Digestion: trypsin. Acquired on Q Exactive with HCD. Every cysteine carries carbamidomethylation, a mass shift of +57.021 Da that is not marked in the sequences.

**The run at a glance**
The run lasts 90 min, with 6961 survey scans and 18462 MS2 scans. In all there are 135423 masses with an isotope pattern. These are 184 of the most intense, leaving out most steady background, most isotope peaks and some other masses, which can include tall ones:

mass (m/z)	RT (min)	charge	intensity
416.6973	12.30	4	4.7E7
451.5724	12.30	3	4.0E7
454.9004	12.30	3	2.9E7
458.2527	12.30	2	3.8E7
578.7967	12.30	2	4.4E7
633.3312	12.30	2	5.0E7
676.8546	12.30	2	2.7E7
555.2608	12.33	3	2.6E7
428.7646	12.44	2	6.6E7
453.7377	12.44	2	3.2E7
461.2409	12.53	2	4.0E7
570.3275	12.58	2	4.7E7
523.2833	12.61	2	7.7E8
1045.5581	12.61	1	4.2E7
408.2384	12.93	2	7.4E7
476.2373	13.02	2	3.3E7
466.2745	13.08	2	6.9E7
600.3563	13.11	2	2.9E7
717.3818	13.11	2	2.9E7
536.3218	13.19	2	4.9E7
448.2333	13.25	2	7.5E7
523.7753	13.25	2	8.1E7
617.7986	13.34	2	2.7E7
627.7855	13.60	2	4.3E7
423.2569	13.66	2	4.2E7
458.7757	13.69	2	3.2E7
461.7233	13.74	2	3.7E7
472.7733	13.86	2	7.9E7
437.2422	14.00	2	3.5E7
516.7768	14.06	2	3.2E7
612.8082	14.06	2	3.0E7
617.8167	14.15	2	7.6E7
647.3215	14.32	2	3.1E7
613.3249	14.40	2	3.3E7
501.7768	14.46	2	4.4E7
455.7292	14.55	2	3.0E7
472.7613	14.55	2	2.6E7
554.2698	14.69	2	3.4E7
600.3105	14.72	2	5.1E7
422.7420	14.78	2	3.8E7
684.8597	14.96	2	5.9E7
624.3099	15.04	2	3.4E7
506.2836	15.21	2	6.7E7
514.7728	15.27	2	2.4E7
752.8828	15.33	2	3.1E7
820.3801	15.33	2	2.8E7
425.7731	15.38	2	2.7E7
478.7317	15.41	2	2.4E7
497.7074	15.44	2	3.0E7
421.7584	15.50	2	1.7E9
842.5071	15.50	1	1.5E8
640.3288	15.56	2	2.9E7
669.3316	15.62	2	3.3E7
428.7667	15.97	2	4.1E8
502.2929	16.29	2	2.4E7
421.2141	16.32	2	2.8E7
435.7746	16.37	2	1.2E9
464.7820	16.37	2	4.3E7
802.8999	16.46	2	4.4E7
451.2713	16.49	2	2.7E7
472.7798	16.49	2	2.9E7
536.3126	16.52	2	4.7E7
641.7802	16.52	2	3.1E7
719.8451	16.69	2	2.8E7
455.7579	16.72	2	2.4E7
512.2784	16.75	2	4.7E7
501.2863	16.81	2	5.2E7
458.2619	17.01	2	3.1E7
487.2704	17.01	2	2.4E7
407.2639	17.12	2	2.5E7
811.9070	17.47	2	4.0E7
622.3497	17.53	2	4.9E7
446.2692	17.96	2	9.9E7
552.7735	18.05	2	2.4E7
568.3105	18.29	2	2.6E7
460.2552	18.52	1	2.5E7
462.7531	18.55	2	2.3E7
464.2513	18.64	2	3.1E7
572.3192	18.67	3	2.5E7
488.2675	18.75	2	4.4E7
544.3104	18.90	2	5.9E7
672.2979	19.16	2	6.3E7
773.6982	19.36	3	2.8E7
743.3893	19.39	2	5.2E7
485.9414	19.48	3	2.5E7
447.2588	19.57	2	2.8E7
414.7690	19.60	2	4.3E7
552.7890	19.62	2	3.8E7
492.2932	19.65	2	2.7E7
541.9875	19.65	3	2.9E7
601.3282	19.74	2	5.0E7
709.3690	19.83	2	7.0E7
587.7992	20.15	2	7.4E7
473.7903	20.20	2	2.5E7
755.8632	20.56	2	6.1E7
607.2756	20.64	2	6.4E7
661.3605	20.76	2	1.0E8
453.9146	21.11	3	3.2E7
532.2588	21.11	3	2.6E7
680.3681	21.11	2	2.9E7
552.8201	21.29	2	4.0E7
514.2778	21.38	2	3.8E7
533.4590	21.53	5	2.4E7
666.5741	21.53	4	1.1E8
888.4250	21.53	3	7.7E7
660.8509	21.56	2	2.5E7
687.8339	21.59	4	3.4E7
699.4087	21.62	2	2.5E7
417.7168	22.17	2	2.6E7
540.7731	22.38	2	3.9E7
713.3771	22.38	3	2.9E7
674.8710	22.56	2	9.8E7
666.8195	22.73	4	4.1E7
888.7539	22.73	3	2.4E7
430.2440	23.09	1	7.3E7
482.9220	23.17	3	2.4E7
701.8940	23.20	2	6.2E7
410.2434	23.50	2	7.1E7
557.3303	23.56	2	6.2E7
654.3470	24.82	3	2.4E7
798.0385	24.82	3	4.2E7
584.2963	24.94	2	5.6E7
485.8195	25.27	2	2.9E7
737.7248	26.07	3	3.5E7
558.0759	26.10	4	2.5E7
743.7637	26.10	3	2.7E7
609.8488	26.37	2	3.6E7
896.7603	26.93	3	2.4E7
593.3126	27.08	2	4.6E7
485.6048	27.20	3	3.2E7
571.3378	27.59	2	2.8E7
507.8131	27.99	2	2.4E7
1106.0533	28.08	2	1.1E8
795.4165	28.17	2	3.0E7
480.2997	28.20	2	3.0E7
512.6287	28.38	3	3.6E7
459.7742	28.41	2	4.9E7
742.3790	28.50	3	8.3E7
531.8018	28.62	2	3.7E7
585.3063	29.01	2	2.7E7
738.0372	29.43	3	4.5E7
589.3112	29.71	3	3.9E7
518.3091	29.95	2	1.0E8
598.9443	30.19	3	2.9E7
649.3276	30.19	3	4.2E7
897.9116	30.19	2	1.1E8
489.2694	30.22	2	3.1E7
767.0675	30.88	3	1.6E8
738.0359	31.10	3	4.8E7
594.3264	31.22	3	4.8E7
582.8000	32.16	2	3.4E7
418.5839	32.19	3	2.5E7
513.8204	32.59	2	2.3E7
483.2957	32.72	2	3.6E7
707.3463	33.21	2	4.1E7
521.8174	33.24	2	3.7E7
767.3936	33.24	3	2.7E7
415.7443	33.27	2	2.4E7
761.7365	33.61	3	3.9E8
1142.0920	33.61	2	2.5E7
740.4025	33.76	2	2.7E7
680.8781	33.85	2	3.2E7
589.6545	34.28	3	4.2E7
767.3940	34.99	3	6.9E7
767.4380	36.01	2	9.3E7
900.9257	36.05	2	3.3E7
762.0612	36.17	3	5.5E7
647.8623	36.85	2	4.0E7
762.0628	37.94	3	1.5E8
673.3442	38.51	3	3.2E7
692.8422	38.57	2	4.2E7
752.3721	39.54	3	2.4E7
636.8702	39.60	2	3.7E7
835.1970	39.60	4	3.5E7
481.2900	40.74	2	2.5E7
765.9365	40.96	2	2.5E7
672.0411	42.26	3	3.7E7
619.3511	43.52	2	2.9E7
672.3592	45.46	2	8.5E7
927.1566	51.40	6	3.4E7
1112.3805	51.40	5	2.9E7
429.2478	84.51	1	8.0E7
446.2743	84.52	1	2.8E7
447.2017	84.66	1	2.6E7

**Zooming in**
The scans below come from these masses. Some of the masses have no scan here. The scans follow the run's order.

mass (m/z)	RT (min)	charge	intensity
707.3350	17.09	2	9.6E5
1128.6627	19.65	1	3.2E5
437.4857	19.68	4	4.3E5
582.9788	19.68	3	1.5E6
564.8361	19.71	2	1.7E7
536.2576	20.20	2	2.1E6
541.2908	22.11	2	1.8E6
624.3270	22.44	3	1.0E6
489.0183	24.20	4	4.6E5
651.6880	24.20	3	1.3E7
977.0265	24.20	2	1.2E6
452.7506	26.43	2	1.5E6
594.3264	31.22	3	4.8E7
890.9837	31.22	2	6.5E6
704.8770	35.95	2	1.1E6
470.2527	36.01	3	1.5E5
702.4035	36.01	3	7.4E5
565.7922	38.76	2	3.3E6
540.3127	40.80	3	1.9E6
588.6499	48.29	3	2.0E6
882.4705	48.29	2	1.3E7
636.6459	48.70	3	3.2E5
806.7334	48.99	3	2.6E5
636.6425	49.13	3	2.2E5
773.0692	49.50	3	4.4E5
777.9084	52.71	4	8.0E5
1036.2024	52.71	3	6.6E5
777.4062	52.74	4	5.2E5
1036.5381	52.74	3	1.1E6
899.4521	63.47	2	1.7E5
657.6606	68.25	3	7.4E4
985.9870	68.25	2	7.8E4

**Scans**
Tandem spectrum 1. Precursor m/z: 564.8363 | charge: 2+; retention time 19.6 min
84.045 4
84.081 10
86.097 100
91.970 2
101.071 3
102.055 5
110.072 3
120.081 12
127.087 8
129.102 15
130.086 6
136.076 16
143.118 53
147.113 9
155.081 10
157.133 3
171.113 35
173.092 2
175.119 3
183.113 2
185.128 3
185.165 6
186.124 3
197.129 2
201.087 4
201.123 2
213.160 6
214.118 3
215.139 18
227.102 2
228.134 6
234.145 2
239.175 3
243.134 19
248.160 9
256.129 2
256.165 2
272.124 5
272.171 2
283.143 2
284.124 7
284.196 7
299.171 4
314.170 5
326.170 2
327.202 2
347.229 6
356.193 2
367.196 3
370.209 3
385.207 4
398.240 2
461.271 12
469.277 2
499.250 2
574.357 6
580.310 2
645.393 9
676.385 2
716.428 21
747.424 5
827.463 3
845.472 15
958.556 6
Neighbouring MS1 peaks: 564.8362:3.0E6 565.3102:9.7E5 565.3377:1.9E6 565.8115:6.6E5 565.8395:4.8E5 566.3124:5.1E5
What each peak is: 84.045 is immonium E-H2O, 84.081 is immonium K-NH3, 86.097 is immonium L/I, 102.055 is immonium E, 129.102 is y1-H2O, 130.086 is y1-NH3, 143.118 is a2, 147.113 is y1, 157.133 is AI-CO internal, 171.113 is b2, 173.092 is EA-CO internal, 183.113 is VT-H2O internal, 185.128 is AI internal, 185.165 is VI-CO internal, 186.124 is NV-CO internal, 201.087 is EA internal, 201.123 is VT internal, 213.160 is VI internal, 214.118 is NV internal, 215.139 is IE-CO internal, 228.134 is IN internal, 243.134 is IE internal, 248.160 is y2, 256.165 is AAI internal, 272.124 is EAA internal, 284.196 is b3, 299.171 is AIN internal, 314.170 is IEA internal, 327.202 is INV internal, 347.229 is y3, 370.209 is AAIN internal, 385.207 is IEAA internal, 398.240 is AINV internal, 461.271 is y4, 574.357 is y5, 645.393 is y6, 716.428 is y7, 827.463 is y8-H2O, 845.472 is y8, 958.556 is y9
Peptide: AVIEAAINVTK
Match probability: 0.99

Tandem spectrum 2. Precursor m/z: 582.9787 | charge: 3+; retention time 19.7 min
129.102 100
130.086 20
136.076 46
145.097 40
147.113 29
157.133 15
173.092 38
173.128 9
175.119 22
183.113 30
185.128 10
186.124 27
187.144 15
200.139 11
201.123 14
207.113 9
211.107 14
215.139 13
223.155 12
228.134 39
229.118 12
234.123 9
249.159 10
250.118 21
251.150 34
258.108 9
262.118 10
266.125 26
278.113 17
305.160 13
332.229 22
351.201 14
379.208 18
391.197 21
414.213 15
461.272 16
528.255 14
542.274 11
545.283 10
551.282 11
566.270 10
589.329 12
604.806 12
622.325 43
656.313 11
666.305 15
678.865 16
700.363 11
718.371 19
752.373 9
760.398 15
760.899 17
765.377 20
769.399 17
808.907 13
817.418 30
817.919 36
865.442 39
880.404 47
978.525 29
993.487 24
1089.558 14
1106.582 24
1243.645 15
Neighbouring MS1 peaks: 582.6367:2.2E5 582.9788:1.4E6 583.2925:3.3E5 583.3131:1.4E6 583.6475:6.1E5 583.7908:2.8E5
What each peak is: 129.102 is y1-H2O, 130.086 is y1-NH3, 136.076 is immonium Y, 147.113 is y1, 186.124 is GK internal, 200.139 is a2, 211.107 is b2-NH3, 223.155 is LH-CO internal, 228.134 is b2, 250.118 is NY-CO internal, 251.150 is LH internal, 258.108 is EQ internal, 266.125 is HQ internal, 278.113 is NY internal, 332.229 is y3, 379.208 is LHQ internal, 391.197 is b3, 414.213 is YLH internal, 461.272 is y4, 528.255 is NYLH internal, 542.274 is YLHQ internal, 545.283 is y9-NH3²⁺, 589.329 is y5, 622.325 is y10²⁺, 678.865 is y11²⁺, 700.363 is y6-H2O, 718.371 is y6, 752.373 is b6-NH3, 760.398 is y12²⁺, 760.899 is y12²⁺ isotope, 769.399 is b6, 808.907 is y13-NH3²⁺, 817.418 is y13²⁺, 817.919 is y13²⁺ isotope, 865.442 is y7, 978.525 is y8, 1089.558 is y9-NH3, 1106.582 is y9, 1243.645 is y10
Peptide: INYLHQIFEQEGKK
Match probability: 0.99

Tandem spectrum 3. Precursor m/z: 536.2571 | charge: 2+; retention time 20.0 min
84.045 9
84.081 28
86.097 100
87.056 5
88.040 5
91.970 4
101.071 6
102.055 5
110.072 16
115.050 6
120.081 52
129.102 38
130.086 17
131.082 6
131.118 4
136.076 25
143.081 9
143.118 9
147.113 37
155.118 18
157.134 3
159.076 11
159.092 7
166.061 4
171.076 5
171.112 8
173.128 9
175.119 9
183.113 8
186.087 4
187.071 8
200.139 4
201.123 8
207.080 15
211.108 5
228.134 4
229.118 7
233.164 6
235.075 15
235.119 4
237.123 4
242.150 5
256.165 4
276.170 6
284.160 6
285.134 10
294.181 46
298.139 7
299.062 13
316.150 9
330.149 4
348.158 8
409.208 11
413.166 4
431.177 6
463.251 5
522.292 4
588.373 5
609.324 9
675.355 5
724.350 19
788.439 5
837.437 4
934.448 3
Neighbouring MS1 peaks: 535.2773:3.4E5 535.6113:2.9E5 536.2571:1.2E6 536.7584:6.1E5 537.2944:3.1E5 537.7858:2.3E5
What each peak is: 84.081 is immonium K-NH3, 86.097 is immonium L/I, 88.040 is immonium D, 129.102 is y1-H2O, 130.086 is y1-NH3, 136.076 is immonium Y, 147.113 is y1, 171.076 is b2-CH4SO, 207.080 is a2, 235.075 is b2, 284.160 is b3-CH4SO, 330.149 is b3-H2O, 348.158 is b3, 724.350 is y6, 837.437 is y7
Peptide: M(+15.99)SLPDTTYK
Match probability: 0.30

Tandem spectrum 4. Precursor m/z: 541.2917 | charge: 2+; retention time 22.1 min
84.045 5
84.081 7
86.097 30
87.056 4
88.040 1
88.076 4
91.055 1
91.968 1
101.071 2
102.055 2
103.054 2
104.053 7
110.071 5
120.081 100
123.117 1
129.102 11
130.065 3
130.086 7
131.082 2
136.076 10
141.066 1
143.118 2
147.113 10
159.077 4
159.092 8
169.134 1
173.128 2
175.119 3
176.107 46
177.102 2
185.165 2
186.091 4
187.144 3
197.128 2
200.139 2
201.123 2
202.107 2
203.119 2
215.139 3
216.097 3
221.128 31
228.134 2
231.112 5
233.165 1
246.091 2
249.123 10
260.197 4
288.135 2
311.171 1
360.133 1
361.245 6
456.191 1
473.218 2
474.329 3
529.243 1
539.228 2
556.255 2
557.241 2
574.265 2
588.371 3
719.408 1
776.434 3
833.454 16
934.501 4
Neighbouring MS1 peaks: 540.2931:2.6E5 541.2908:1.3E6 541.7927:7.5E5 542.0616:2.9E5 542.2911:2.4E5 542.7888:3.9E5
What each peak is: 84.081 is immonium K-NH3, 86.097 is immonium L/I, 87.056 is immonium N, 104.053 is immonium M, 120.081 is immonium F, 129.102 is y1-H2O, 130.086 is y1-NH3, 131.082 is TG-CO internal, 141.066 is TG-H2O internal, 147.113 is y1, 159.077 is TG internal, 187.144 is LT-CO internal, 197.128 is LT-H2O internal, 200.139 is NL-CO internal, 215.139 is LT internal, 216.097 is TGG internal, 221.128 is a2, 228.134 is NL internal, 231.112 is b2-H2O, 246.091 is MN internal, 249.123 is b2, 260.197 is y2, 288.135 is b3-H2O, 360.133 is GGMN internal, 361.245 is y3, 474.329 is y4, 588.371 is y5, 719.408 is y6, 776.434 is y7, 833.454 is y8, 934.501 is y9
Peptide: FTGGMNLTLK
Match probability: 0.99

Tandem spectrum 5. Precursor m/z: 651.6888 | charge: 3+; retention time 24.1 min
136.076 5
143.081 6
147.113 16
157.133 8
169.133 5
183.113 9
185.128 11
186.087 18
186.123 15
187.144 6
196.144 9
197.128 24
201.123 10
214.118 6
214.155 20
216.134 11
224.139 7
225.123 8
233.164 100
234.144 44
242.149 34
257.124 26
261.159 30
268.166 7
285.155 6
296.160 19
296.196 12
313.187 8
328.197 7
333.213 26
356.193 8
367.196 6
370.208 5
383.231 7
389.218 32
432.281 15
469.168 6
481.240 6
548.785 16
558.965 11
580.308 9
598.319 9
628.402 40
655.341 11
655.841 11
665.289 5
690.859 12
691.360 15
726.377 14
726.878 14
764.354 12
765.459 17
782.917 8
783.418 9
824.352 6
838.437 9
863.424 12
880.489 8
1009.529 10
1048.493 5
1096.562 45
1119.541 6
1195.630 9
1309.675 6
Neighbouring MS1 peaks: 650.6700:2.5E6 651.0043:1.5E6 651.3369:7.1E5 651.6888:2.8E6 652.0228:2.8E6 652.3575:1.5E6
What each peak is: 143.081 is AA internal, 147.113 is y1, 157.133 is LA-CO internal, 169.133 is PV-CO internal, 185.128 is LA internal, 186.087 is AN internal, 186.123 is NV-CO internal, 197.128 is PV internal, 214.118 is NV internal, 214.155 is LQ-CO internal, 216.134 is y2-H2O, 233.164 is a2, 234.144 is y2, 242.149 is LQ internal, 257.124 is AAN internal, 261.159 is b2, 285.155 is ANV internal, 296.196 is PVV internal, 313.187 is QLA internal, 333.213 is y3, 356.193 is AANV internal, 370.208 is LAAN internal, 383.231 is y7²⁺, 389.218 is b3, 432.281 is y4, 469.168 is SEDH internal, 548.785 is y10²⁺, 598.319 is y11²⁺, 628.402 is y6, 655.341 is y12²⁺, 655.841 is y12²⁺ isotope, 690.859 is y13²⁺, 691.360 is y13²⁺ isotope, 726.377 is y14²⁺, 726.878 is y14²⁺ isotope, 765.459 is y7, 782.917 is y15²⁺, 783.418 is y15²⁺ isotope, 838.437 is y16-NH3²⁺, 880.489 is y8, 1009.529 is y9, 1096.562 is y10, 1195.630 is y11, 1309.675 is y12
Peptide: FLQLAANVSEDHPVVVSK
Match probability: 0.99

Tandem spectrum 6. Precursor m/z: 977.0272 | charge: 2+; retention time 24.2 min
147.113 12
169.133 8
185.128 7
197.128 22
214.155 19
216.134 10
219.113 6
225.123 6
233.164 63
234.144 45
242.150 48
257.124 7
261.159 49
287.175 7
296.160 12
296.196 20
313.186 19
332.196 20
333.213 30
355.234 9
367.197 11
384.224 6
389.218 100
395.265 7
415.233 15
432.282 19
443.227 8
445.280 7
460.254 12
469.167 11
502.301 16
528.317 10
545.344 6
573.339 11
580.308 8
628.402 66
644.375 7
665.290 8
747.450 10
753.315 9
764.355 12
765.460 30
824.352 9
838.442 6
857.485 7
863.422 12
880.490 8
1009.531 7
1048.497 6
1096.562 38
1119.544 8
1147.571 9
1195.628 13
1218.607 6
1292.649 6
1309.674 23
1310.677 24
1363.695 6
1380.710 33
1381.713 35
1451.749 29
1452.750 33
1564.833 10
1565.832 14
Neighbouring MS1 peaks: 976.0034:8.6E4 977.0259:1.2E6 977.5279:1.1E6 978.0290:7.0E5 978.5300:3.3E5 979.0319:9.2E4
The same neutral mass as scan 5, in a different charge state and at about the same time. The peaks in common include that scan's y4, y6, y7, y8, y9, y10, y11 and y12.
What each peak is: 147.113 is y1, 169.133 is PV-CO internal, 185.128 is LA internal, 197.128 is PV internal, 214.155 is LQ-CO internal, 216.134 is y2-H2O, 233.164 is a2, 234.144 is y2, 242.150 is LQ internal, 257.124 is AAN internal, 261.159 is b2, 296.196 is PVV internal, 313.186 is QLA internal, 333.213 is y3, 355.234 is LQL internal, 384.224 is QLAA internal, 389.218 is b3, 395.265 is PVVV internal, 432.282 is y4, 469.167 is SEDH internal, 502.301 is b4, 545.344 is a5, 573.339 is b5, 628.402 is y6, 644.375 is b6, 747.450 is y7-H2O, 765.460 is y7, 838.442 is y16-NH3²⁺, 857.485 is b8, 880.490 is y8, 1009.531 is y9, 1096.562 is y10, 1195.628 is y11, 1292.649 is y12-NH3, 1309.674 is y12, 1310.677 is y12 isotope, 1363.695 is y13-NH3, 1380.710 is y13, 1381.713 is y13 isotope, 1451.749 is y14, 1452.750 is y14 isotope, 1564.833 is y15, 1565.832 is y15 isotope
Peptide: FLQLAANVSEDHPVVVSK
Match probability: 0.99

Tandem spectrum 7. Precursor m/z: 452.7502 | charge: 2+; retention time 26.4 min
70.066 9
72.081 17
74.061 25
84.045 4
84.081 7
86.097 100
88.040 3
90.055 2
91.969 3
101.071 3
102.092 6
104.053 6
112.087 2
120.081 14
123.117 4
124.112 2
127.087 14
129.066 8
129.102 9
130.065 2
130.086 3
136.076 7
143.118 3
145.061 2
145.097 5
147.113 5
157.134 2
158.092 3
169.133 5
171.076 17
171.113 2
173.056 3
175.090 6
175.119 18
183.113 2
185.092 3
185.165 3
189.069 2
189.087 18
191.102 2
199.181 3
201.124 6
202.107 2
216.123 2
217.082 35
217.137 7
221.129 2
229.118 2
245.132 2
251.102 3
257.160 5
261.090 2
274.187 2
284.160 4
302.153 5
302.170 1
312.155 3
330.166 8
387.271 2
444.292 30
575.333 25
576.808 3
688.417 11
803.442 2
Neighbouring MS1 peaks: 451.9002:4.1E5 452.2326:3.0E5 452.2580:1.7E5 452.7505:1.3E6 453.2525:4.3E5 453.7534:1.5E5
What each peak is: 72.081 is immonium V, 74.061 is a1, 86.097 is immonium L/I, 88.040 is immonium D, 104.053 is immonium M, 112.087 is immonium R-NH3, 143.118 is GI-CO internal, 158.092 is y1-NH3, 171.113 is GI internal, 175.119 is y1, 189.069 is MG internal, 189.087 is a2, 201.124 is DI-CO internal, 217.082 is b2, 217.137 is IM-CO internal, 229.118 is DI internal, 245.132 is IM internal, 257.160 is y2-NH3, 274.187 is y2, 302.153 is IMG internal, 302.170 is a3, 312.155 is b3-H2O, 330.166 is b3, 387.271 is y3, 444.292 is y4, 575.333 is y5, 688.417 is y6, 803.442 is y7
Peptide: TDIMGIVR
Match probability: 0.55
Also possible: TIDMGIVR (0.20)

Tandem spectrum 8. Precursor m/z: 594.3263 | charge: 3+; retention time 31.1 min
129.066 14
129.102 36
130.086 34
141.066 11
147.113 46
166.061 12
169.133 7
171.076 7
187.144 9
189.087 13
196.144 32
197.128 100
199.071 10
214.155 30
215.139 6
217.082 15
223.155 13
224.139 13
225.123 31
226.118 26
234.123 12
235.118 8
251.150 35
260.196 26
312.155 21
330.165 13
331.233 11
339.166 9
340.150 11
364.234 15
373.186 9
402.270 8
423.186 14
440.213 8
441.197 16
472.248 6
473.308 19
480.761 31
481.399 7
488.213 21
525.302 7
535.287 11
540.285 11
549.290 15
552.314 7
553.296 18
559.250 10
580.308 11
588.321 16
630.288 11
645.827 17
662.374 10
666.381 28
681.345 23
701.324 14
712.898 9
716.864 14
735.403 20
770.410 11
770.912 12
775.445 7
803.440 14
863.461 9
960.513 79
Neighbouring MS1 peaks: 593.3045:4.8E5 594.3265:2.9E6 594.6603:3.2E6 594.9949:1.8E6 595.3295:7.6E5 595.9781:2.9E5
What each peak is: 129.102 is y1-H2O, 130.086 is y1-NH3, 147.113 is y1, 187.144 is TL-CO internal, 189.087 is DT-CO internal, 197.128 is TL-H2O internal, 199.071 is DT-H2O internal, 214.155 is a2, 215.139 is TL internal, 217.082 is DT internal, 223.155 is LH-CO internal, 224.139 is b2-H2O, 225.123 is b2-NH3, 226.118 is PQ internal, 235.118 is HP internal, 251.150 is LH internal, 260.196 is y2, 312.155 is LDT-H2O internal, 330.165 is LDT internal, 331.233 is y3, 339.166 is b3-H2O, 340.150 is b3-NH3, 364.234 is LLH internal, 373.186 is PQF internal, 402.270 is y4, 440.213 is b4-H2O, 441.197 is b4-NH3, 472.248 is y9-NH3²⁺, 473.308 is y5, 480.761 is y9²⁺, 488.213 is PQFD internal, 540.285 is y10-H2O²⁺, 549.290 is y10²⁺, 553.296 is b5-H2O, 559.250 is PQFDA internal, 588.321 is p-H2O³⁺, 630.288 is PQFDAA internal, 645.827 is b11-H2O²⁺, 662.374 is y12²⁺, 666.381 is b6-H2O, 681.345 is b12-H2O²⁺, 712.898 is y13²⁺, 716.864 is b13-H2O²⁺, 735.403 is y7, 770.410 is y14²⁺, 770.912 is y14²⁺ isotope, 803.440 is b7-H2O, 863.461 is y8, 960.513 is y9
Peptide: QLDTLLHPQFDAAALK
Match probability: 0.99

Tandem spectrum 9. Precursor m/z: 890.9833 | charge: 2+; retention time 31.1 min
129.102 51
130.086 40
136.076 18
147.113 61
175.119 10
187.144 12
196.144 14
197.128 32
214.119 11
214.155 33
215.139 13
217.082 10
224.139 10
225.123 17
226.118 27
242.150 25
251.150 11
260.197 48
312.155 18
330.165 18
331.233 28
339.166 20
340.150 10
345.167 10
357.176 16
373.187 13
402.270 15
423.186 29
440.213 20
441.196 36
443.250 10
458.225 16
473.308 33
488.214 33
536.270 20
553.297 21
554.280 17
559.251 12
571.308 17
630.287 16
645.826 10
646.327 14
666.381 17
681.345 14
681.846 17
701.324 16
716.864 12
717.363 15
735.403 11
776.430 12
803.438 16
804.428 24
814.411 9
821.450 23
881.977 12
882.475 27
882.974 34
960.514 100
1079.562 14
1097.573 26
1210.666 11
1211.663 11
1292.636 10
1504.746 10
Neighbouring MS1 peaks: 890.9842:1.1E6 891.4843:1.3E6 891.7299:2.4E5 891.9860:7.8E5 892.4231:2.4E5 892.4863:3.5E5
The same neutral mass as scan 8, in a different charge state and at about the same time. Shared peaks include scan 8's y1, y2, y3, y4, y5, y7 and y9.
What each peak is: 129.102 is y1-H2O, 130.086 is y1-NH3, 147.113 is y1, 187.144 is TL-CO internal, 197.128 is TL-H2O internal, 214.119 is AAA internal, 214.155 is a2, 215.139 is TL internal, 217.082 is DT internal, 224.139 is b2-H2O, 225.123 is b2-NH3, 226.118 is PQ internal, 242.150 is b2, 251.150 is LH internal, 260.197 is y2, 312.155 is LDT-H2O internal, 330.165 is LDT internal, 331.233 is y3, 339.166 is b3-H2O, 340.150 is b3-NH3, 357.176 is b3, 373.187 is PQF internal, 402.270 is y4, 440.213 is b4-H2O, 441.196 is b4-NH3, 443.250 is LDTL internal, 458.225 is b4, 473.308 is y5, 488.214 is PQFD internal, 553.297 is b5-H2O, 554.280 is b5-NH3, 559.251 is PQFDA internal, 571.308 is b5, 630.287 is PQFDAA internal, 645.826 is b11-H2O²⁺, 646.327 is b11-H2O²⁺ isotope, 666.381 is b6-H2O, 681.345 is b12-H2O²⁺, 681.846 is b12-H2O²⁺ isotope, 716.864 is b13-H2O²⁺, 717.363 is b13-NH3²⁺, 735.403 is y7, 803.438 is b7-H2O, 804.428 is b7-NH3, 821.450 is b7, 881.977 is p-H2O²⁺, 882.475 is p-NH3²⁺, 882.974 is p-NH3²⁺ isotope, 960.514 is y9, 1079.562 is y10-H2O, 1097.573 is y10, 1210.666 is y11, 1211.663 is y11 isotope, 1504.746 is b14-NH3
Peptide: QLDTLLHPQFDAAALK
Match probability: 0.99

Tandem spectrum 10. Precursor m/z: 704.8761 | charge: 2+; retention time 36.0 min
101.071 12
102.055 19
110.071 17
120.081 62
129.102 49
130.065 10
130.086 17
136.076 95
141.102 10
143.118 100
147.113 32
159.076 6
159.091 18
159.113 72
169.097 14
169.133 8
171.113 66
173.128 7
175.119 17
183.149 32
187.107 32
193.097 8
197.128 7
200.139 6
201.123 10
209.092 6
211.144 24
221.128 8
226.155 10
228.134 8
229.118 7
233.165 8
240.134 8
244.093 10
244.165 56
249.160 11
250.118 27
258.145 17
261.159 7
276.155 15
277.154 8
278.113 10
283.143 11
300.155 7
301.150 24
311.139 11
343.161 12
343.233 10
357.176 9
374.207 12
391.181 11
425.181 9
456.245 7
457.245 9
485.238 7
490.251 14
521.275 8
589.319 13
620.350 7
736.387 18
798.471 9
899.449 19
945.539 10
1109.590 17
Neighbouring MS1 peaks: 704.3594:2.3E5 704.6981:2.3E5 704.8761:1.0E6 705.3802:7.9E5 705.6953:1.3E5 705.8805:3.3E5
What each peak is: 102.055 is immonium E, 120.081 is immonium F, 129.102 is y1-H2O, 130.086 is y1-NH3, 136.076 is immonium Y, 143.118 is a2, 147.113 is y1, 171.113 is b2, 183.149 is PL-CO internal, 201.123 is VE-CO internal, 211.144 is PL internal, 229.118 is VE internal, 249.160 is LY-CO internal, 258.145 is y2-H2O, 276.155 is y2, 277.154 is LY internal, 283.143 is YF-CO internal, 300.155 is b3, 311.139 is YF internal, 374.207 is PLY internal, 391.181 is y3, 490.251 is y4, 521.275 is PLYF internal, 589.319 is y5, 736.387 is y6, 899.449 is y7, 1109.590 is y9
Peptide: AVEPLYFVVDEK
Match probability: 0.99

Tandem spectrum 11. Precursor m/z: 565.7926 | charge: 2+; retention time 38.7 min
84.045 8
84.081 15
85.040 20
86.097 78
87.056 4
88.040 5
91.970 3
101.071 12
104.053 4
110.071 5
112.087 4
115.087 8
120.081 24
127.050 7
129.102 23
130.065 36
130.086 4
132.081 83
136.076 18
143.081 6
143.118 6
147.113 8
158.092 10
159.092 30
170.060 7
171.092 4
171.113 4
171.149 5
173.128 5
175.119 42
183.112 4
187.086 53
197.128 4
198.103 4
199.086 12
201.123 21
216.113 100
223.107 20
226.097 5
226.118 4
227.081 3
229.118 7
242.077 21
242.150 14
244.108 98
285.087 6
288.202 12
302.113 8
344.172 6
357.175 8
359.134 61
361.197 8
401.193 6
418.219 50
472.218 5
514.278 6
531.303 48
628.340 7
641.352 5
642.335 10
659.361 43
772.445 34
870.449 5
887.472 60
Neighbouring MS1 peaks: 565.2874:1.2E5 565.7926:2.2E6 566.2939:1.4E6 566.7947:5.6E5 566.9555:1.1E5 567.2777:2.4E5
What each peak is: 84.045 is immonium Q-NH3, 86.097 is immonium L/I, 88.040 is immonium D, 101.071 is immonium Q, 112.087 is immonium R-NH3, 143.118 is IG-CO internal, 158.092 is y1-NH3, 159.092 is immonium W, 171.113 is IG internal, 175.119 is y1, 201.123 is DL-CO internal, 216.113 is a2, 226.097 is b2-H2O, 229.118 is DL internal, 242.150 is LQ internal, 244.108 is b2, 302.113 is WD internal, 344.172 is y2-NH3, 357.175 is DLQ internal, 359.134 is b3, 361.197 is y2, 401.193 is y3-NH3, 418.219 is y3, 472.218 is b4, 514.278 is y4-NH3, 531.303 is y4, 642.335 is y5-NH3, 659.361 is y5, 772.445 is y6, 870.449 is y7-NH3, 887.472 is y7
Peptide: GWDLQIGWR
Match probability: 0.99

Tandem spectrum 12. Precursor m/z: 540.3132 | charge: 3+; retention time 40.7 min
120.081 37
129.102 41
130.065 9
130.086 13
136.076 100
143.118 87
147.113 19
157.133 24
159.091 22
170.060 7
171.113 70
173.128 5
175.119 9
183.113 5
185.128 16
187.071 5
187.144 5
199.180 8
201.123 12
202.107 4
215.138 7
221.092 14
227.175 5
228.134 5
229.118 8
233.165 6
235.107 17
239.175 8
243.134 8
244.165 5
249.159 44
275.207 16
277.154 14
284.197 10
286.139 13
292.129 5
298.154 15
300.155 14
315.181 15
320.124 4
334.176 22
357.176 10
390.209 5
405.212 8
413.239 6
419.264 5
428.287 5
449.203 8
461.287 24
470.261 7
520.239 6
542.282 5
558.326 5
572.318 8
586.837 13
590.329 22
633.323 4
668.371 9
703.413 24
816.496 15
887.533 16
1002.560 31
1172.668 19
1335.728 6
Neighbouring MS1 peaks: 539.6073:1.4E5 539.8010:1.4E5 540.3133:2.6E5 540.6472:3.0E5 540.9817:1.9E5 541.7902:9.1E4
What each peak is: 129.102 is y1-H2O, 130.086 is y1-NH3, 136.076 is immonium Y, 143.118 is a2, 147.113 is y1, 157.133 is AL-CO internal, 159.091 is immonium W, 171.113 is b2, 185.128 is AL internal, 187.071 is DA internal, 199.180 is LI-CO internal, 201.123 is ID-CO internal, 215.138 is IE-CO internal, 221.092 is YG internal, 227.175 is LI internal, 229.118 is ID internal, 243.134 is IE internal, 249.159 is LY-CO internal, 275.207 is y2, 277.154 is LY internal, 284.197 is b3, 286.139 is GID internal, 300.155 is IDA internal, 315.181 is WK internal, 334.176 is LYG internal, 357.176 is GIDA internal, 405.212 is ALYG internal, 413.239 is IDAL internal, 449.203 is YGID internal, 461.287 is y3, 558.326 is y9²⁺, 572.318 is y4-H2O, 586.837 is y10²⁺, 590.329 is y4, 668.371 is y11²⁺, 703.413 is y5, 816.496 is y6, 887.533 is y7, 1002.560 is y8, 1172.668 is y10, 1335.728 is y11
Peptide: VALYGIDALIEWKK
Match probability: 0.99

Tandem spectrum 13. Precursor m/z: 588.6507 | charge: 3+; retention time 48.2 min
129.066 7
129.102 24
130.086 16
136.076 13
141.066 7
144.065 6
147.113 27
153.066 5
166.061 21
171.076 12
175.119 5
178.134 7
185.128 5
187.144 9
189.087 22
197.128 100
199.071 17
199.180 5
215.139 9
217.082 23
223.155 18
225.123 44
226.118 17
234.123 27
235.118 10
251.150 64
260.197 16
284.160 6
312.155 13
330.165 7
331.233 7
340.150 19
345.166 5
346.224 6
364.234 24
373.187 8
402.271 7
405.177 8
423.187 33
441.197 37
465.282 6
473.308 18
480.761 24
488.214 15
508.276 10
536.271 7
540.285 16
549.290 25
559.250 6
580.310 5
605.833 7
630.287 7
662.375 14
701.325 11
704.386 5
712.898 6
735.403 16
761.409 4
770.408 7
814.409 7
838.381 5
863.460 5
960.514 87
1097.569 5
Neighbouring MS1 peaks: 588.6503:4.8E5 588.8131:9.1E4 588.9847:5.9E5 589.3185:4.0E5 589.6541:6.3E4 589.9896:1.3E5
Relative to scan 9, the neutral mass is about 17.02 Da lighter. The peaks in common include scan 9's y1, y2, y3, y4, y5, y7, y9 and y10. Moved by the same mass: scan 9's b2 to 225.123, b3 to 340.150, b4 to 441.197.
What each peak is: 129.102 is y1-H2O, 130.086 is y1-NH3, 147.113 is y1, 185.128 is AL internal, 187.144 is TL-CO internal, 189.087 is DT-CO internal, 197.128 is a2, 199.071 is DT-H2O internal, 215.139 is TL internal, 217.082 is DT internal, 223.155 is LH-CO internal, 225.123 is b2, 226.118 is PQ internal, 235.118 is HP internal, 251.150 is LH internal, 260.197 is y2, 312.155 is a3, 330.165 is LDT internal, 331.233 is y3, 340.150 is b3, 364.234 is LLH internal, 373.187 is PQF internal, 402.271 is y4, 405.177 is FDAA internal, 423.187 is b4-H2O, 441.197 is b4, 465.282 is TLLH internal, 473.308 is y5, 480.761 is y9²⁺, 488.214 is PQFD internal, 536.271 is b5-H2O, 540.285 is y10-H2O²⁺, 549.290 is y10²⁺, 559.250 is PQFDA internal, 605.833 is y11²⁺, 630.287 is PQFDAA internal, 662.375 is y12²⁺, 704.386 is y13-NH3²⁺, 712.898 is y13²⁺, 735.403 is y7, 761.409 is y14-H2O²⁺, 770.408 is y14²⁺, 863.460 is y8, 960.514 is y9, 1097.569 is y10
Peptide: (-17.03)-QLDTLLHPQFDAAALK
Match probability: 0.99

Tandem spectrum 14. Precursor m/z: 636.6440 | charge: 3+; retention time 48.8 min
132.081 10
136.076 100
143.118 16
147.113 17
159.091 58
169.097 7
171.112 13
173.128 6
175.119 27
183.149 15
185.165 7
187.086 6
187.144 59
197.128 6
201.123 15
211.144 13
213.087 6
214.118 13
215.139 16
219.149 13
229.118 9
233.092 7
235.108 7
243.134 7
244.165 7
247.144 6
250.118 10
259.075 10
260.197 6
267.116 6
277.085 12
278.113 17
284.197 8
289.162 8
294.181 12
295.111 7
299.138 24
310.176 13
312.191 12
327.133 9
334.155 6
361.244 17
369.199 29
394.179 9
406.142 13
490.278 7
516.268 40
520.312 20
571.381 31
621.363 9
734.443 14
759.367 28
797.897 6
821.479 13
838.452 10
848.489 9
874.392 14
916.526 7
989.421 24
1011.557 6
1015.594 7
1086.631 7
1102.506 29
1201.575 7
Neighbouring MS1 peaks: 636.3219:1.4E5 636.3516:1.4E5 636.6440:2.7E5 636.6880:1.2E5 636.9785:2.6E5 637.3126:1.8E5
What each peak is: 143.118 is a2, 159.091 is immonium W, 171.112 is b2, 175.119 is y1, 284.197 is b3, 369.199 is y3, 394.179 is M(+15.99)FV internal, 516.268 is y4, 759.367 is y6, 874.392 is y7, 989.421 is y8, 1102.506 is y9, 1201.575 is y10
Peptide: LGLEM(+15.99)FVLDDGWFGHR
Match probability: 0.50
Also possible: LGIEM(+15.99)FVLDDGWFGHR (0.50)

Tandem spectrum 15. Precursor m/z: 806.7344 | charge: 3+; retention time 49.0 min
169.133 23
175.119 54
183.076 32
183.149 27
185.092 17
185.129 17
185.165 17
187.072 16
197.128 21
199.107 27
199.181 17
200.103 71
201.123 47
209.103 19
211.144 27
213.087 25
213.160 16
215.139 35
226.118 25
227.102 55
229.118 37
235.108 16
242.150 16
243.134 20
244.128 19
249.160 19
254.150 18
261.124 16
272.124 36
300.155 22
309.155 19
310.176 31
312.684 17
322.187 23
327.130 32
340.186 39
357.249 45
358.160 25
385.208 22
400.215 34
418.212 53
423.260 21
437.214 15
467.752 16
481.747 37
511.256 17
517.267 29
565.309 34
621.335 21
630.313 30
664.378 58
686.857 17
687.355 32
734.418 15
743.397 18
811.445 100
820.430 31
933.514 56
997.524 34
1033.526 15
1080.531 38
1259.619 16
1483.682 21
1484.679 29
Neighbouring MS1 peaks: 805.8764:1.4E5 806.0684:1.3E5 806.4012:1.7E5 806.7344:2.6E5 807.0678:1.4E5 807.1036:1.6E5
What each peak is: 175.119 is y1, 183.076 is b2-NH3, 200.103 is b2, 300.155 is LDA internal, 322.187 is ALH internal, 327.130 is PDN internal, 437.214 is DALH internal, 565.309 is y4, 664.378 is y5, 811.445 is y6, 820.430 is b8, 933.514 is b9, 997.524 is y7, 1483.682 is y11, 1484.679 is y11 isotope
Peptide: AQLDALHALPDNCWFVNYLR at M+2
Match probability: 0.85

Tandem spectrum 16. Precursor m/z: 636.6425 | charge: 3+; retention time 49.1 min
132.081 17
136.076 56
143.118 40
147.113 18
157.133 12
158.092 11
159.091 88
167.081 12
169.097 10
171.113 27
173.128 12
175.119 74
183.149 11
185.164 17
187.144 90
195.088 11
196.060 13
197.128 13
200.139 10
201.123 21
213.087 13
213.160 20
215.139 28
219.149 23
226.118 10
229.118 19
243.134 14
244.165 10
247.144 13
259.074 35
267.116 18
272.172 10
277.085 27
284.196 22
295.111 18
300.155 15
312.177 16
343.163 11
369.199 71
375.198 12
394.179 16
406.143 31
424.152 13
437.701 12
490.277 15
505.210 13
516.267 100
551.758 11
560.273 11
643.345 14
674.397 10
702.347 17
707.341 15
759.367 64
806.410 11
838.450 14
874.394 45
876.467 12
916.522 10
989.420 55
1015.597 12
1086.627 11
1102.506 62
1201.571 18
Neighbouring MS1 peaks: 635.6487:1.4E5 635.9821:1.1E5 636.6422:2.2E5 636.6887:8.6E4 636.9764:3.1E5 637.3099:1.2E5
What each peak is: 143.118 is a2, 158.092 is y1-NH3, 159.091 is immonium W, 171.113 is b2, 175.119 is y1, 185.164 is VL-CO internal, 195.088 is GH internal, 201.123 is LD-CO internal, 213.160 is VL internal, 215.139 is LE-CO internal, 219.149 is FV-CO internal, 229.118 is LD internal, 243.134 is LE internal, 247.144 is FV internal, 259.074 is EM(+15.99)-H2O internal, 267.116 is M(+15.99)F-CO internal, 277.085 is EM(+15.99) internal, 284.196 is b3, 295.111 is M(+15.99)F internal, 300.155 is GLE internal, 312.177 is y2, 343.163 is y5-NH3²⁺, 369.199 is y3, 394.179 is M(+15.99)FV internal, 406.143 is EM(+15.99)F-H2O internal, 424.152 is EM(+15.99)F internal, 437.701 is y7²⁺, 516.267 is y4, 551.758 is y9²⁺, 560.273 is b5, 643.345 is b6-CH4SO, 702.347 is y5, 707.341 is b6, 759.367 is y6, 806.410 is b7, 874.394 is y7, 989.420 is y8, 1102.506 is y9, 1201.571 is y10
Peptide: LGLEM(+15.99)FVLDDGWFGHR
Match probability: 0.50
Also possible: LGIEM(+15.99)FVLDDGWFGHR (0.50)

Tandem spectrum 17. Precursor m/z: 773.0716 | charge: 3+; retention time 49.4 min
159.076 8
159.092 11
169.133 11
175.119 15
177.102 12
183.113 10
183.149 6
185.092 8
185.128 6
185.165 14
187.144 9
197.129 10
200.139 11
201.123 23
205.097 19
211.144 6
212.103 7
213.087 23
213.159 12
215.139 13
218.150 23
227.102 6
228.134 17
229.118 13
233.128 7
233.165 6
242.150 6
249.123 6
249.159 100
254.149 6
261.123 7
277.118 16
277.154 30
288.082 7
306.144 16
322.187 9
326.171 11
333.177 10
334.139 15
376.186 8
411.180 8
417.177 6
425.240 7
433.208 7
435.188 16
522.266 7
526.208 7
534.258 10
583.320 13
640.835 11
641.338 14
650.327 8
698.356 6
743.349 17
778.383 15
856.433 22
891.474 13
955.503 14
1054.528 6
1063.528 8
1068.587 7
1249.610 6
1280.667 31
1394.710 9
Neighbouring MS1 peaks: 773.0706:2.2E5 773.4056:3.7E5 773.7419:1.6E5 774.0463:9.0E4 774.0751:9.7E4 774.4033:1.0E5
What each peak is: 200.139 is y2-H2O, 201.123 is y2-NH3, 218.150 is y2, 249.159 is a2, 277.154 is b2, 306.144 is TGF internal, 326.171 is PDL internal, 333.177 is y3, 334.139 is GFE internal, 376.186 is FEV internal, 411.180 is ICH internal, 425.240 is PDLV internal, 433.208 is GFEV internal, 435.188 is TGFE internal, 526.208 is CHLD internal, 583.320 is y5, 640.835 is y11²⁺, 641.338 is y11²⁺ isotope, 698.356 is PDLVIC internal, 743.349 is y6, 856.433 is y7, 955.503 is y8, 1068.587 is y9, 1249.610 is b11, 1280.667 is y11, 1394.710 is y12
Peptide: YLTGFEVLNPDLVICHLDAK
Match probability: 0.99

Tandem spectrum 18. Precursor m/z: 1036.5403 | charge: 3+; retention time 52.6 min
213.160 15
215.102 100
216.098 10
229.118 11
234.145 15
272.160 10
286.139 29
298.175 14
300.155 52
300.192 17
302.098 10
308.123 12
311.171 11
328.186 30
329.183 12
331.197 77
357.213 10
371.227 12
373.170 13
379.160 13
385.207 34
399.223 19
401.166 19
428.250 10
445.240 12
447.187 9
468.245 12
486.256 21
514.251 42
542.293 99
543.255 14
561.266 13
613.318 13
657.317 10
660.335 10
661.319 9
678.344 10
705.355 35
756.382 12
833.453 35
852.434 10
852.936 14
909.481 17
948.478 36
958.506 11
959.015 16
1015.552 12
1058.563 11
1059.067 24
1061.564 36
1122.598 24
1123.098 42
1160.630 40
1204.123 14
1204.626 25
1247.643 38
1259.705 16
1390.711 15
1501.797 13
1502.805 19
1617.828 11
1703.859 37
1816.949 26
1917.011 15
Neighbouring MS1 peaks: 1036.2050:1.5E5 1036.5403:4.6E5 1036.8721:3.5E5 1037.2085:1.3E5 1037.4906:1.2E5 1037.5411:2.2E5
What each peak is: 213.160 is VI internal, 215.102 is b2, 216.098 is GAS internal, 229.118 is EV internal, 234.145 is y2, 272.160 is ASL internal, 286.139 is GEV internal, 300.155 is IGE internal, 300.192 is a3, 308.123 is SYG internal, 328.186 is b3, 329.183 is GASL internal, 331.197 is y3, 357.213 is a4, 371.227 is ASLV internal, 373.170 is GEVS internal, 379.160 is SYGA internal, 385.207 is b4, 399.223 is VIGE internal, 445.240 is y4, 486.256 is a5, 514.251 is b5, 542.293 is y5, 613.318 is b6, 705.355 is y6, 833.453 is y7, 852.434 is y15²⁺, 852.936 is y15²⁺ isotope, 948.478 is y8, 958.506 is y17²⁺, 959.015 is y17²⁺ isotope, 1058.563 is y19²⁺, 1059.067 is y19²⁺ isotope, 1061.564 is y9, 1122.598 is y21²⁺, 1123.098 is y21²⁺ isotope, 1160.630 is y10, 1204.123 is y22²⁺, 1204.626 is y22²⁺ isotope, 1247.643 is y23²⁺, 1259.705 is y11, 1501.797 is y13, 1502.805 is y13 isotope, 1703.859 is y15, 1816.949 is y16
Peptide: DVIGEVSYGASLVLSDNQVVIDKYPNPSK at M+1
Match probability: 0.99

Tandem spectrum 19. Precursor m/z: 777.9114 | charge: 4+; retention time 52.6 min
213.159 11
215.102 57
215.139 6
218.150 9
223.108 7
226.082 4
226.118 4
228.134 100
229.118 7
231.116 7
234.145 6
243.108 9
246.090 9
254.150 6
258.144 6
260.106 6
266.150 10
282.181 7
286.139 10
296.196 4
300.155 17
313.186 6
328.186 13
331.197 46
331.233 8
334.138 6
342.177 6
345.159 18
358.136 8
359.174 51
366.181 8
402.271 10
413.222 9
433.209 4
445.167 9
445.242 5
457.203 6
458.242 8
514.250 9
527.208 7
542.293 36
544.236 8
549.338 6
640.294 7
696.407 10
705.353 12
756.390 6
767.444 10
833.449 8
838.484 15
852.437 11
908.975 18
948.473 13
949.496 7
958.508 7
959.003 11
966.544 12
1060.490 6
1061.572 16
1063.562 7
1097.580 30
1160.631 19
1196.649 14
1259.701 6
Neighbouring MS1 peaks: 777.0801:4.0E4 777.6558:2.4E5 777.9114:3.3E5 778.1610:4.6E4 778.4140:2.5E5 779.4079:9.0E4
What each peak is: 215.102 is b2, 234.145 is y2, 286.139 is GEV internal, 300.155 is IGE internal, 313.186 is y3-H2O, 328.186 is b3, 331.197 is y3, 342.177 is NQV internal, 358.136 is DNQ internal, 445.167 is SDNQ internal, 445.242 is y4, 457.203 is DNQV internal, 514.250 is b5, 542.293 is y5, 705.353 is y6, 833.449 is y7, 852.437 is y15²⁺, 908.975 is y16²⁺, 948.473 is y8, 949.496 is y17-H2O²⁺, 958.508 is y17²⁺, 959.003 is y17²⁺ isotope, 1060.490 is b11-H2O, 1160.631 is y10, 1259.701 is y11
Peptide: DVIGEVSYGASLVLSDNQVVIDKYPNPSK at M+2
Match probability: 0.99

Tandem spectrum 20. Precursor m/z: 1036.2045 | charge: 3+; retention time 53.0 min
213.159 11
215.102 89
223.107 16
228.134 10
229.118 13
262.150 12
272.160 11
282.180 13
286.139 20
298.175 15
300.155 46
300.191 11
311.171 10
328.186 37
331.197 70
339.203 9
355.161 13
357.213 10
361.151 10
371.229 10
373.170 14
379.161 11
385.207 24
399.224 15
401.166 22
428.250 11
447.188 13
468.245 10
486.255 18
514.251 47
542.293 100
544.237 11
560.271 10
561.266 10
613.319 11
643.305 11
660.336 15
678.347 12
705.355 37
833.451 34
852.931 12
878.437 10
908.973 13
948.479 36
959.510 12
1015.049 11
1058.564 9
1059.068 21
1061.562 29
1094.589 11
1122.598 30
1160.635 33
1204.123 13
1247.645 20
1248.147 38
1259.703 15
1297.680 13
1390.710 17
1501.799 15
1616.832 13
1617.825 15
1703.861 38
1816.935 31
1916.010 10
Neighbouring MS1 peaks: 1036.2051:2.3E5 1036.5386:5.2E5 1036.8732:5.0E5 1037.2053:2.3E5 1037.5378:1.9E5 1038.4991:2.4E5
What each peak is: 213.159 is VI internal, 215.102 is b2, 228.134 is QV internal, 229.118 is EV internal, 272.160 is ASL internal, 286.139 is GEV internal, 300.155 is IGE internal, 300.191 is a3, 328.186 is b3, 331.197 is y3, 357.213 is a4, 371.229 is ASLV internal, 373.170 is GEVS internal, 379.161 is SYGA internal, 385.207 is b4, 399.224 is VIGE internal, 486.255 is a5, 514.251 is b5, 542.293 is y5, 613.319 is b6, 705.355 is y6, 833.451 is y7, 908.973 is y16²⁺, 948.479 is y8, 1015.049 is y18²⁺, 1058.564 is y19²⁺, 1059.068 is y19²⁺ isotope, 1061.562 is y9, 1122.598 is y21²⁺, 1160.635 is y10, 1204.123 is y22²⁺, 1247.645 is y23²⁺, 1248.147 is y23²⁺ isotope, 1259.703 is y11, 1501.799 is y13, 1616.832 is y14, 1617.825 is y14 isotope, 1703.861 is y15, 1816.935 is y16, 1916.010 is y17
Peptide: DVIGEVSYGASLVLSDNQVVIDKYPNPSK
Match probability: 0.99

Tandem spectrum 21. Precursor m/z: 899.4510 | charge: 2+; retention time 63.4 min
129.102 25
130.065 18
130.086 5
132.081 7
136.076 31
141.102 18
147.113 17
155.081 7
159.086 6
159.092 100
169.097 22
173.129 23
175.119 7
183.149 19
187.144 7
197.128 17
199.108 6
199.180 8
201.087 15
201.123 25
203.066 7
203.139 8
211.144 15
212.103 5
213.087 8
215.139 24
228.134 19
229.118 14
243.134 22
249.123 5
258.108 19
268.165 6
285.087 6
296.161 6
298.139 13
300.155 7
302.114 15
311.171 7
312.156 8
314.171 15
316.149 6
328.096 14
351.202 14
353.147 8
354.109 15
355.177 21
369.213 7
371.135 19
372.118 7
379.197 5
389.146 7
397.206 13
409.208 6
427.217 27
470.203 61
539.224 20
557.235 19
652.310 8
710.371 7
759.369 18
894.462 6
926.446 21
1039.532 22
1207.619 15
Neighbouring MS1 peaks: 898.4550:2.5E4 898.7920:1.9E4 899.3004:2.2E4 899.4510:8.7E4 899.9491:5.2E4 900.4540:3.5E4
What each peak is: 159.092 is immonium W, 203.139 is y2, 215.139 is a2, 243.134 is b2, 258.108 is AEG internal, 268.165 is GPI internal, 296.161 is b3-H2O, 298.139 is DSL-H2O internal, 314.171 is b3, 316.149 is DSL internal, 355.177 is PAW internal, 369.213 is GPIT internal, 371.135 is WDS-H2O internal, 389.146 is WDS internal, 397.206 is EGPI internal, 427.217 is PITD internal, 470.203 is PAWD internal, 557.235 is PAWDS internal, 710.371 is b7, 759.369 is y7, 926.446 is b9, 1039.532 is b10, 1207.619 is b12
Peptide: ELAEGPITDLPAWDSLA
Match probability: 0.85

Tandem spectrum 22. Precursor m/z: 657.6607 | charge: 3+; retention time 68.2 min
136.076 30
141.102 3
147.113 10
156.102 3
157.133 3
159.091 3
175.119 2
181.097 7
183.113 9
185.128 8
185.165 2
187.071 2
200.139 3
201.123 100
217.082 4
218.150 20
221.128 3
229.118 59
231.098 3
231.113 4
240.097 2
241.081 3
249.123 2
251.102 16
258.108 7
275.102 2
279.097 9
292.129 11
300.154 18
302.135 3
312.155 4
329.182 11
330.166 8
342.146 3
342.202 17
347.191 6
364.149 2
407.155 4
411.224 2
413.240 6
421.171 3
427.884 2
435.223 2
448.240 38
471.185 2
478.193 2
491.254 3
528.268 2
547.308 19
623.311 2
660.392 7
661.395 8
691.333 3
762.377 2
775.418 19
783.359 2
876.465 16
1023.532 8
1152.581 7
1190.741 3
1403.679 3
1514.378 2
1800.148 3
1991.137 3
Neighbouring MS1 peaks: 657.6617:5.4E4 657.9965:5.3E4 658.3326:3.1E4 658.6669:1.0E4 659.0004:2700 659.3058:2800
What each peak is: 136.076 is immonium Y, 147.113 is y1, 157.133 is LA-CO internal, 185.128 is LA internal, 187.071 is AD internal, 200.139 is y2-H2O, 201.123 is a2, 217.082 is TD internal, 218.150 is y2, 221.128 is FT-CO internal, 229.118 is b2, 231.098 is TE internal, 231.113 is FT-H2O internal, 240.097 is QE-H2O internal, 249.123 is FT internal, 251.102 is DY-CO internal, 258.108 is QE internal, 279.097 is DY internal, 292.129 is YQ internal, 300.154 is LAD internal, 302.135 is TEA internal, 329.182 is y3-H2O, 330.166 is y3-NH3, 342.202 is b3, 347.191 is y3, 364.149 is FTD internal, 407.155 is DYQ internal, 413.240 is b4, 421.171 is YQE internal, 448.240 is y4, 478.193 is ADYQ internal, 528.268 is b5, 547.308 is y5, 660.392 is y6, 691.333 is b6, 775.418 is y7, 876.465 is y8, 1023.532 is y9, 1152.581 is y10
Peptide: DLLADYQEFTDLVTEAK
Match probability: 0.99

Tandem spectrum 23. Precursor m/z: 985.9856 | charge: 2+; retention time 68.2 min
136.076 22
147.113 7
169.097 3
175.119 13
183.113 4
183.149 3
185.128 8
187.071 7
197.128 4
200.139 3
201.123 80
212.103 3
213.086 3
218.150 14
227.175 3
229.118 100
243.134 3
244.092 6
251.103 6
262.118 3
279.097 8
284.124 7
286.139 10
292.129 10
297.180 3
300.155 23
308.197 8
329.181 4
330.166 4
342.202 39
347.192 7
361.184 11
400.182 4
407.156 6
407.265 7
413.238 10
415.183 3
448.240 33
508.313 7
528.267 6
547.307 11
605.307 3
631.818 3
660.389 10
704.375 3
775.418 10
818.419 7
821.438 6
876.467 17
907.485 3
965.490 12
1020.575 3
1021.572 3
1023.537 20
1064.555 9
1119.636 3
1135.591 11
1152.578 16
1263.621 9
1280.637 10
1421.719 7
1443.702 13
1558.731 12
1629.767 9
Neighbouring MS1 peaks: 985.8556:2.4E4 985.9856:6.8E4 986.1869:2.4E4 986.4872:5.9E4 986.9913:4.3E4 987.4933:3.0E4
The same neutral mass as scan 22, in a different charge state and at about the same time. The peaks in common include scan 22's y3, y4, y5, y6, y7, y8, y9 and y10.
What each peak is: 136.076 is immonium Y, 147.113 is y1, 185.128 is LA internal, 187.071 is AD internal, 200.139 is y2-H2O, 201.123 is a2, 218.150 is y2, 227.175 is LL internal, 229.118 is b2, 251.103 is DY-CO internal, 279.097 is DY internal, 292.129 is YQ internal, 300.155 is LAD internal, 329.181 is y3-H2O, 330.166 is y3-NH3, 342.202 is b3, 347.192 is y3, 407.156 is DYQ internal, 413.238 is b4, 448.240 is y4, 528.267 is b5, 547.307 is y5, 631.818 is y11-H2O²⁺, 660.389 is y6, 775.418 is y7, 876.467 is y8, 1023.537 is y9, 1152.578 is y10, 1263.621 is y11-NH3, 1280.637 is y11, 1443.702 is y12, 1558.731 is y13, 1629.767 is y14
Peptide: DLLADYQEFTDLVTEAK
Match probability: 0.99

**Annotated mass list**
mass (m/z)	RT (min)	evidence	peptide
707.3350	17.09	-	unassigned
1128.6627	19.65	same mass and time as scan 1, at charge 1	AVIEAAINVTK
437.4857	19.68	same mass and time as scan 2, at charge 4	INYLHQIFEQEGKK
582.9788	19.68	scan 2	INYLHQIFEQEGKK
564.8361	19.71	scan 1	AVIEAAINVTK
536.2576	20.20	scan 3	M(+15.99)SLPDTTYK (only a guess)
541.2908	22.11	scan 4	FTGGMNLTLK
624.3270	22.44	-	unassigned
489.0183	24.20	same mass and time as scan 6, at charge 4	FLQLAANVSEDHPVVVSK
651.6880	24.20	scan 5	FLQLAANVSEDHPVVVSK
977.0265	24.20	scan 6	FLQLAANVSEDHPVVVSK
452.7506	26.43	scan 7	TDIMGIVR (uncertain)
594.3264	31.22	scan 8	QLDTLLHPQFDAAALK
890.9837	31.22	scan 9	QLDTLLHPQFDAAALK
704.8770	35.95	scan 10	AVEPLYFVVDEK
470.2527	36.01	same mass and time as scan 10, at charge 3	AVEPLYFVVDEK
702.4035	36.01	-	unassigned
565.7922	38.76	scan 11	GWDLQIGWR
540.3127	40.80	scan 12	VALYGIDALIEWKK
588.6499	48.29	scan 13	(-17.03)-QLDTLLHPQFDAAALK
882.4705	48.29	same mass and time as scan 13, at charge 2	(-17.03)-QLDTLLHPQFDAAALK
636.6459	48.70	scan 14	LGLEM(+15.99)FVLDDGWFGHR (I or L uncertain)
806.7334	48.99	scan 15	AQLDALHALPDNCWFVNYLR at M+2
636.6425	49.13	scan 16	LGLEM(+15.99)FVLDDGWFGHR (I or L uncertain)
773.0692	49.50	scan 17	YLTGFEVLNPDLVICHLDAK
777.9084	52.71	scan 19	DVIGEVSYGASLVLSDNQVVIDKYPNPSK at M+2
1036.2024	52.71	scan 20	DVIGEVSYGASLVLSDNQVVIDKYPNPSK
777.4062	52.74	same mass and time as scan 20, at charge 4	DVIGEVSYGASLVLSDNQVVIDKYPNPSK
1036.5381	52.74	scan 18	DVIGEVSYGASLVLSDNQVVIDKYPNPSK at M+1
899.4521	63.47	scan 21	ELAEGPITDLPAWDSLA
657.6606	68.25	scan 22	DLLADYQEFTDLVTEAK
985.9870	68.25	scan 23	DLLADYQEFTDLVTEAK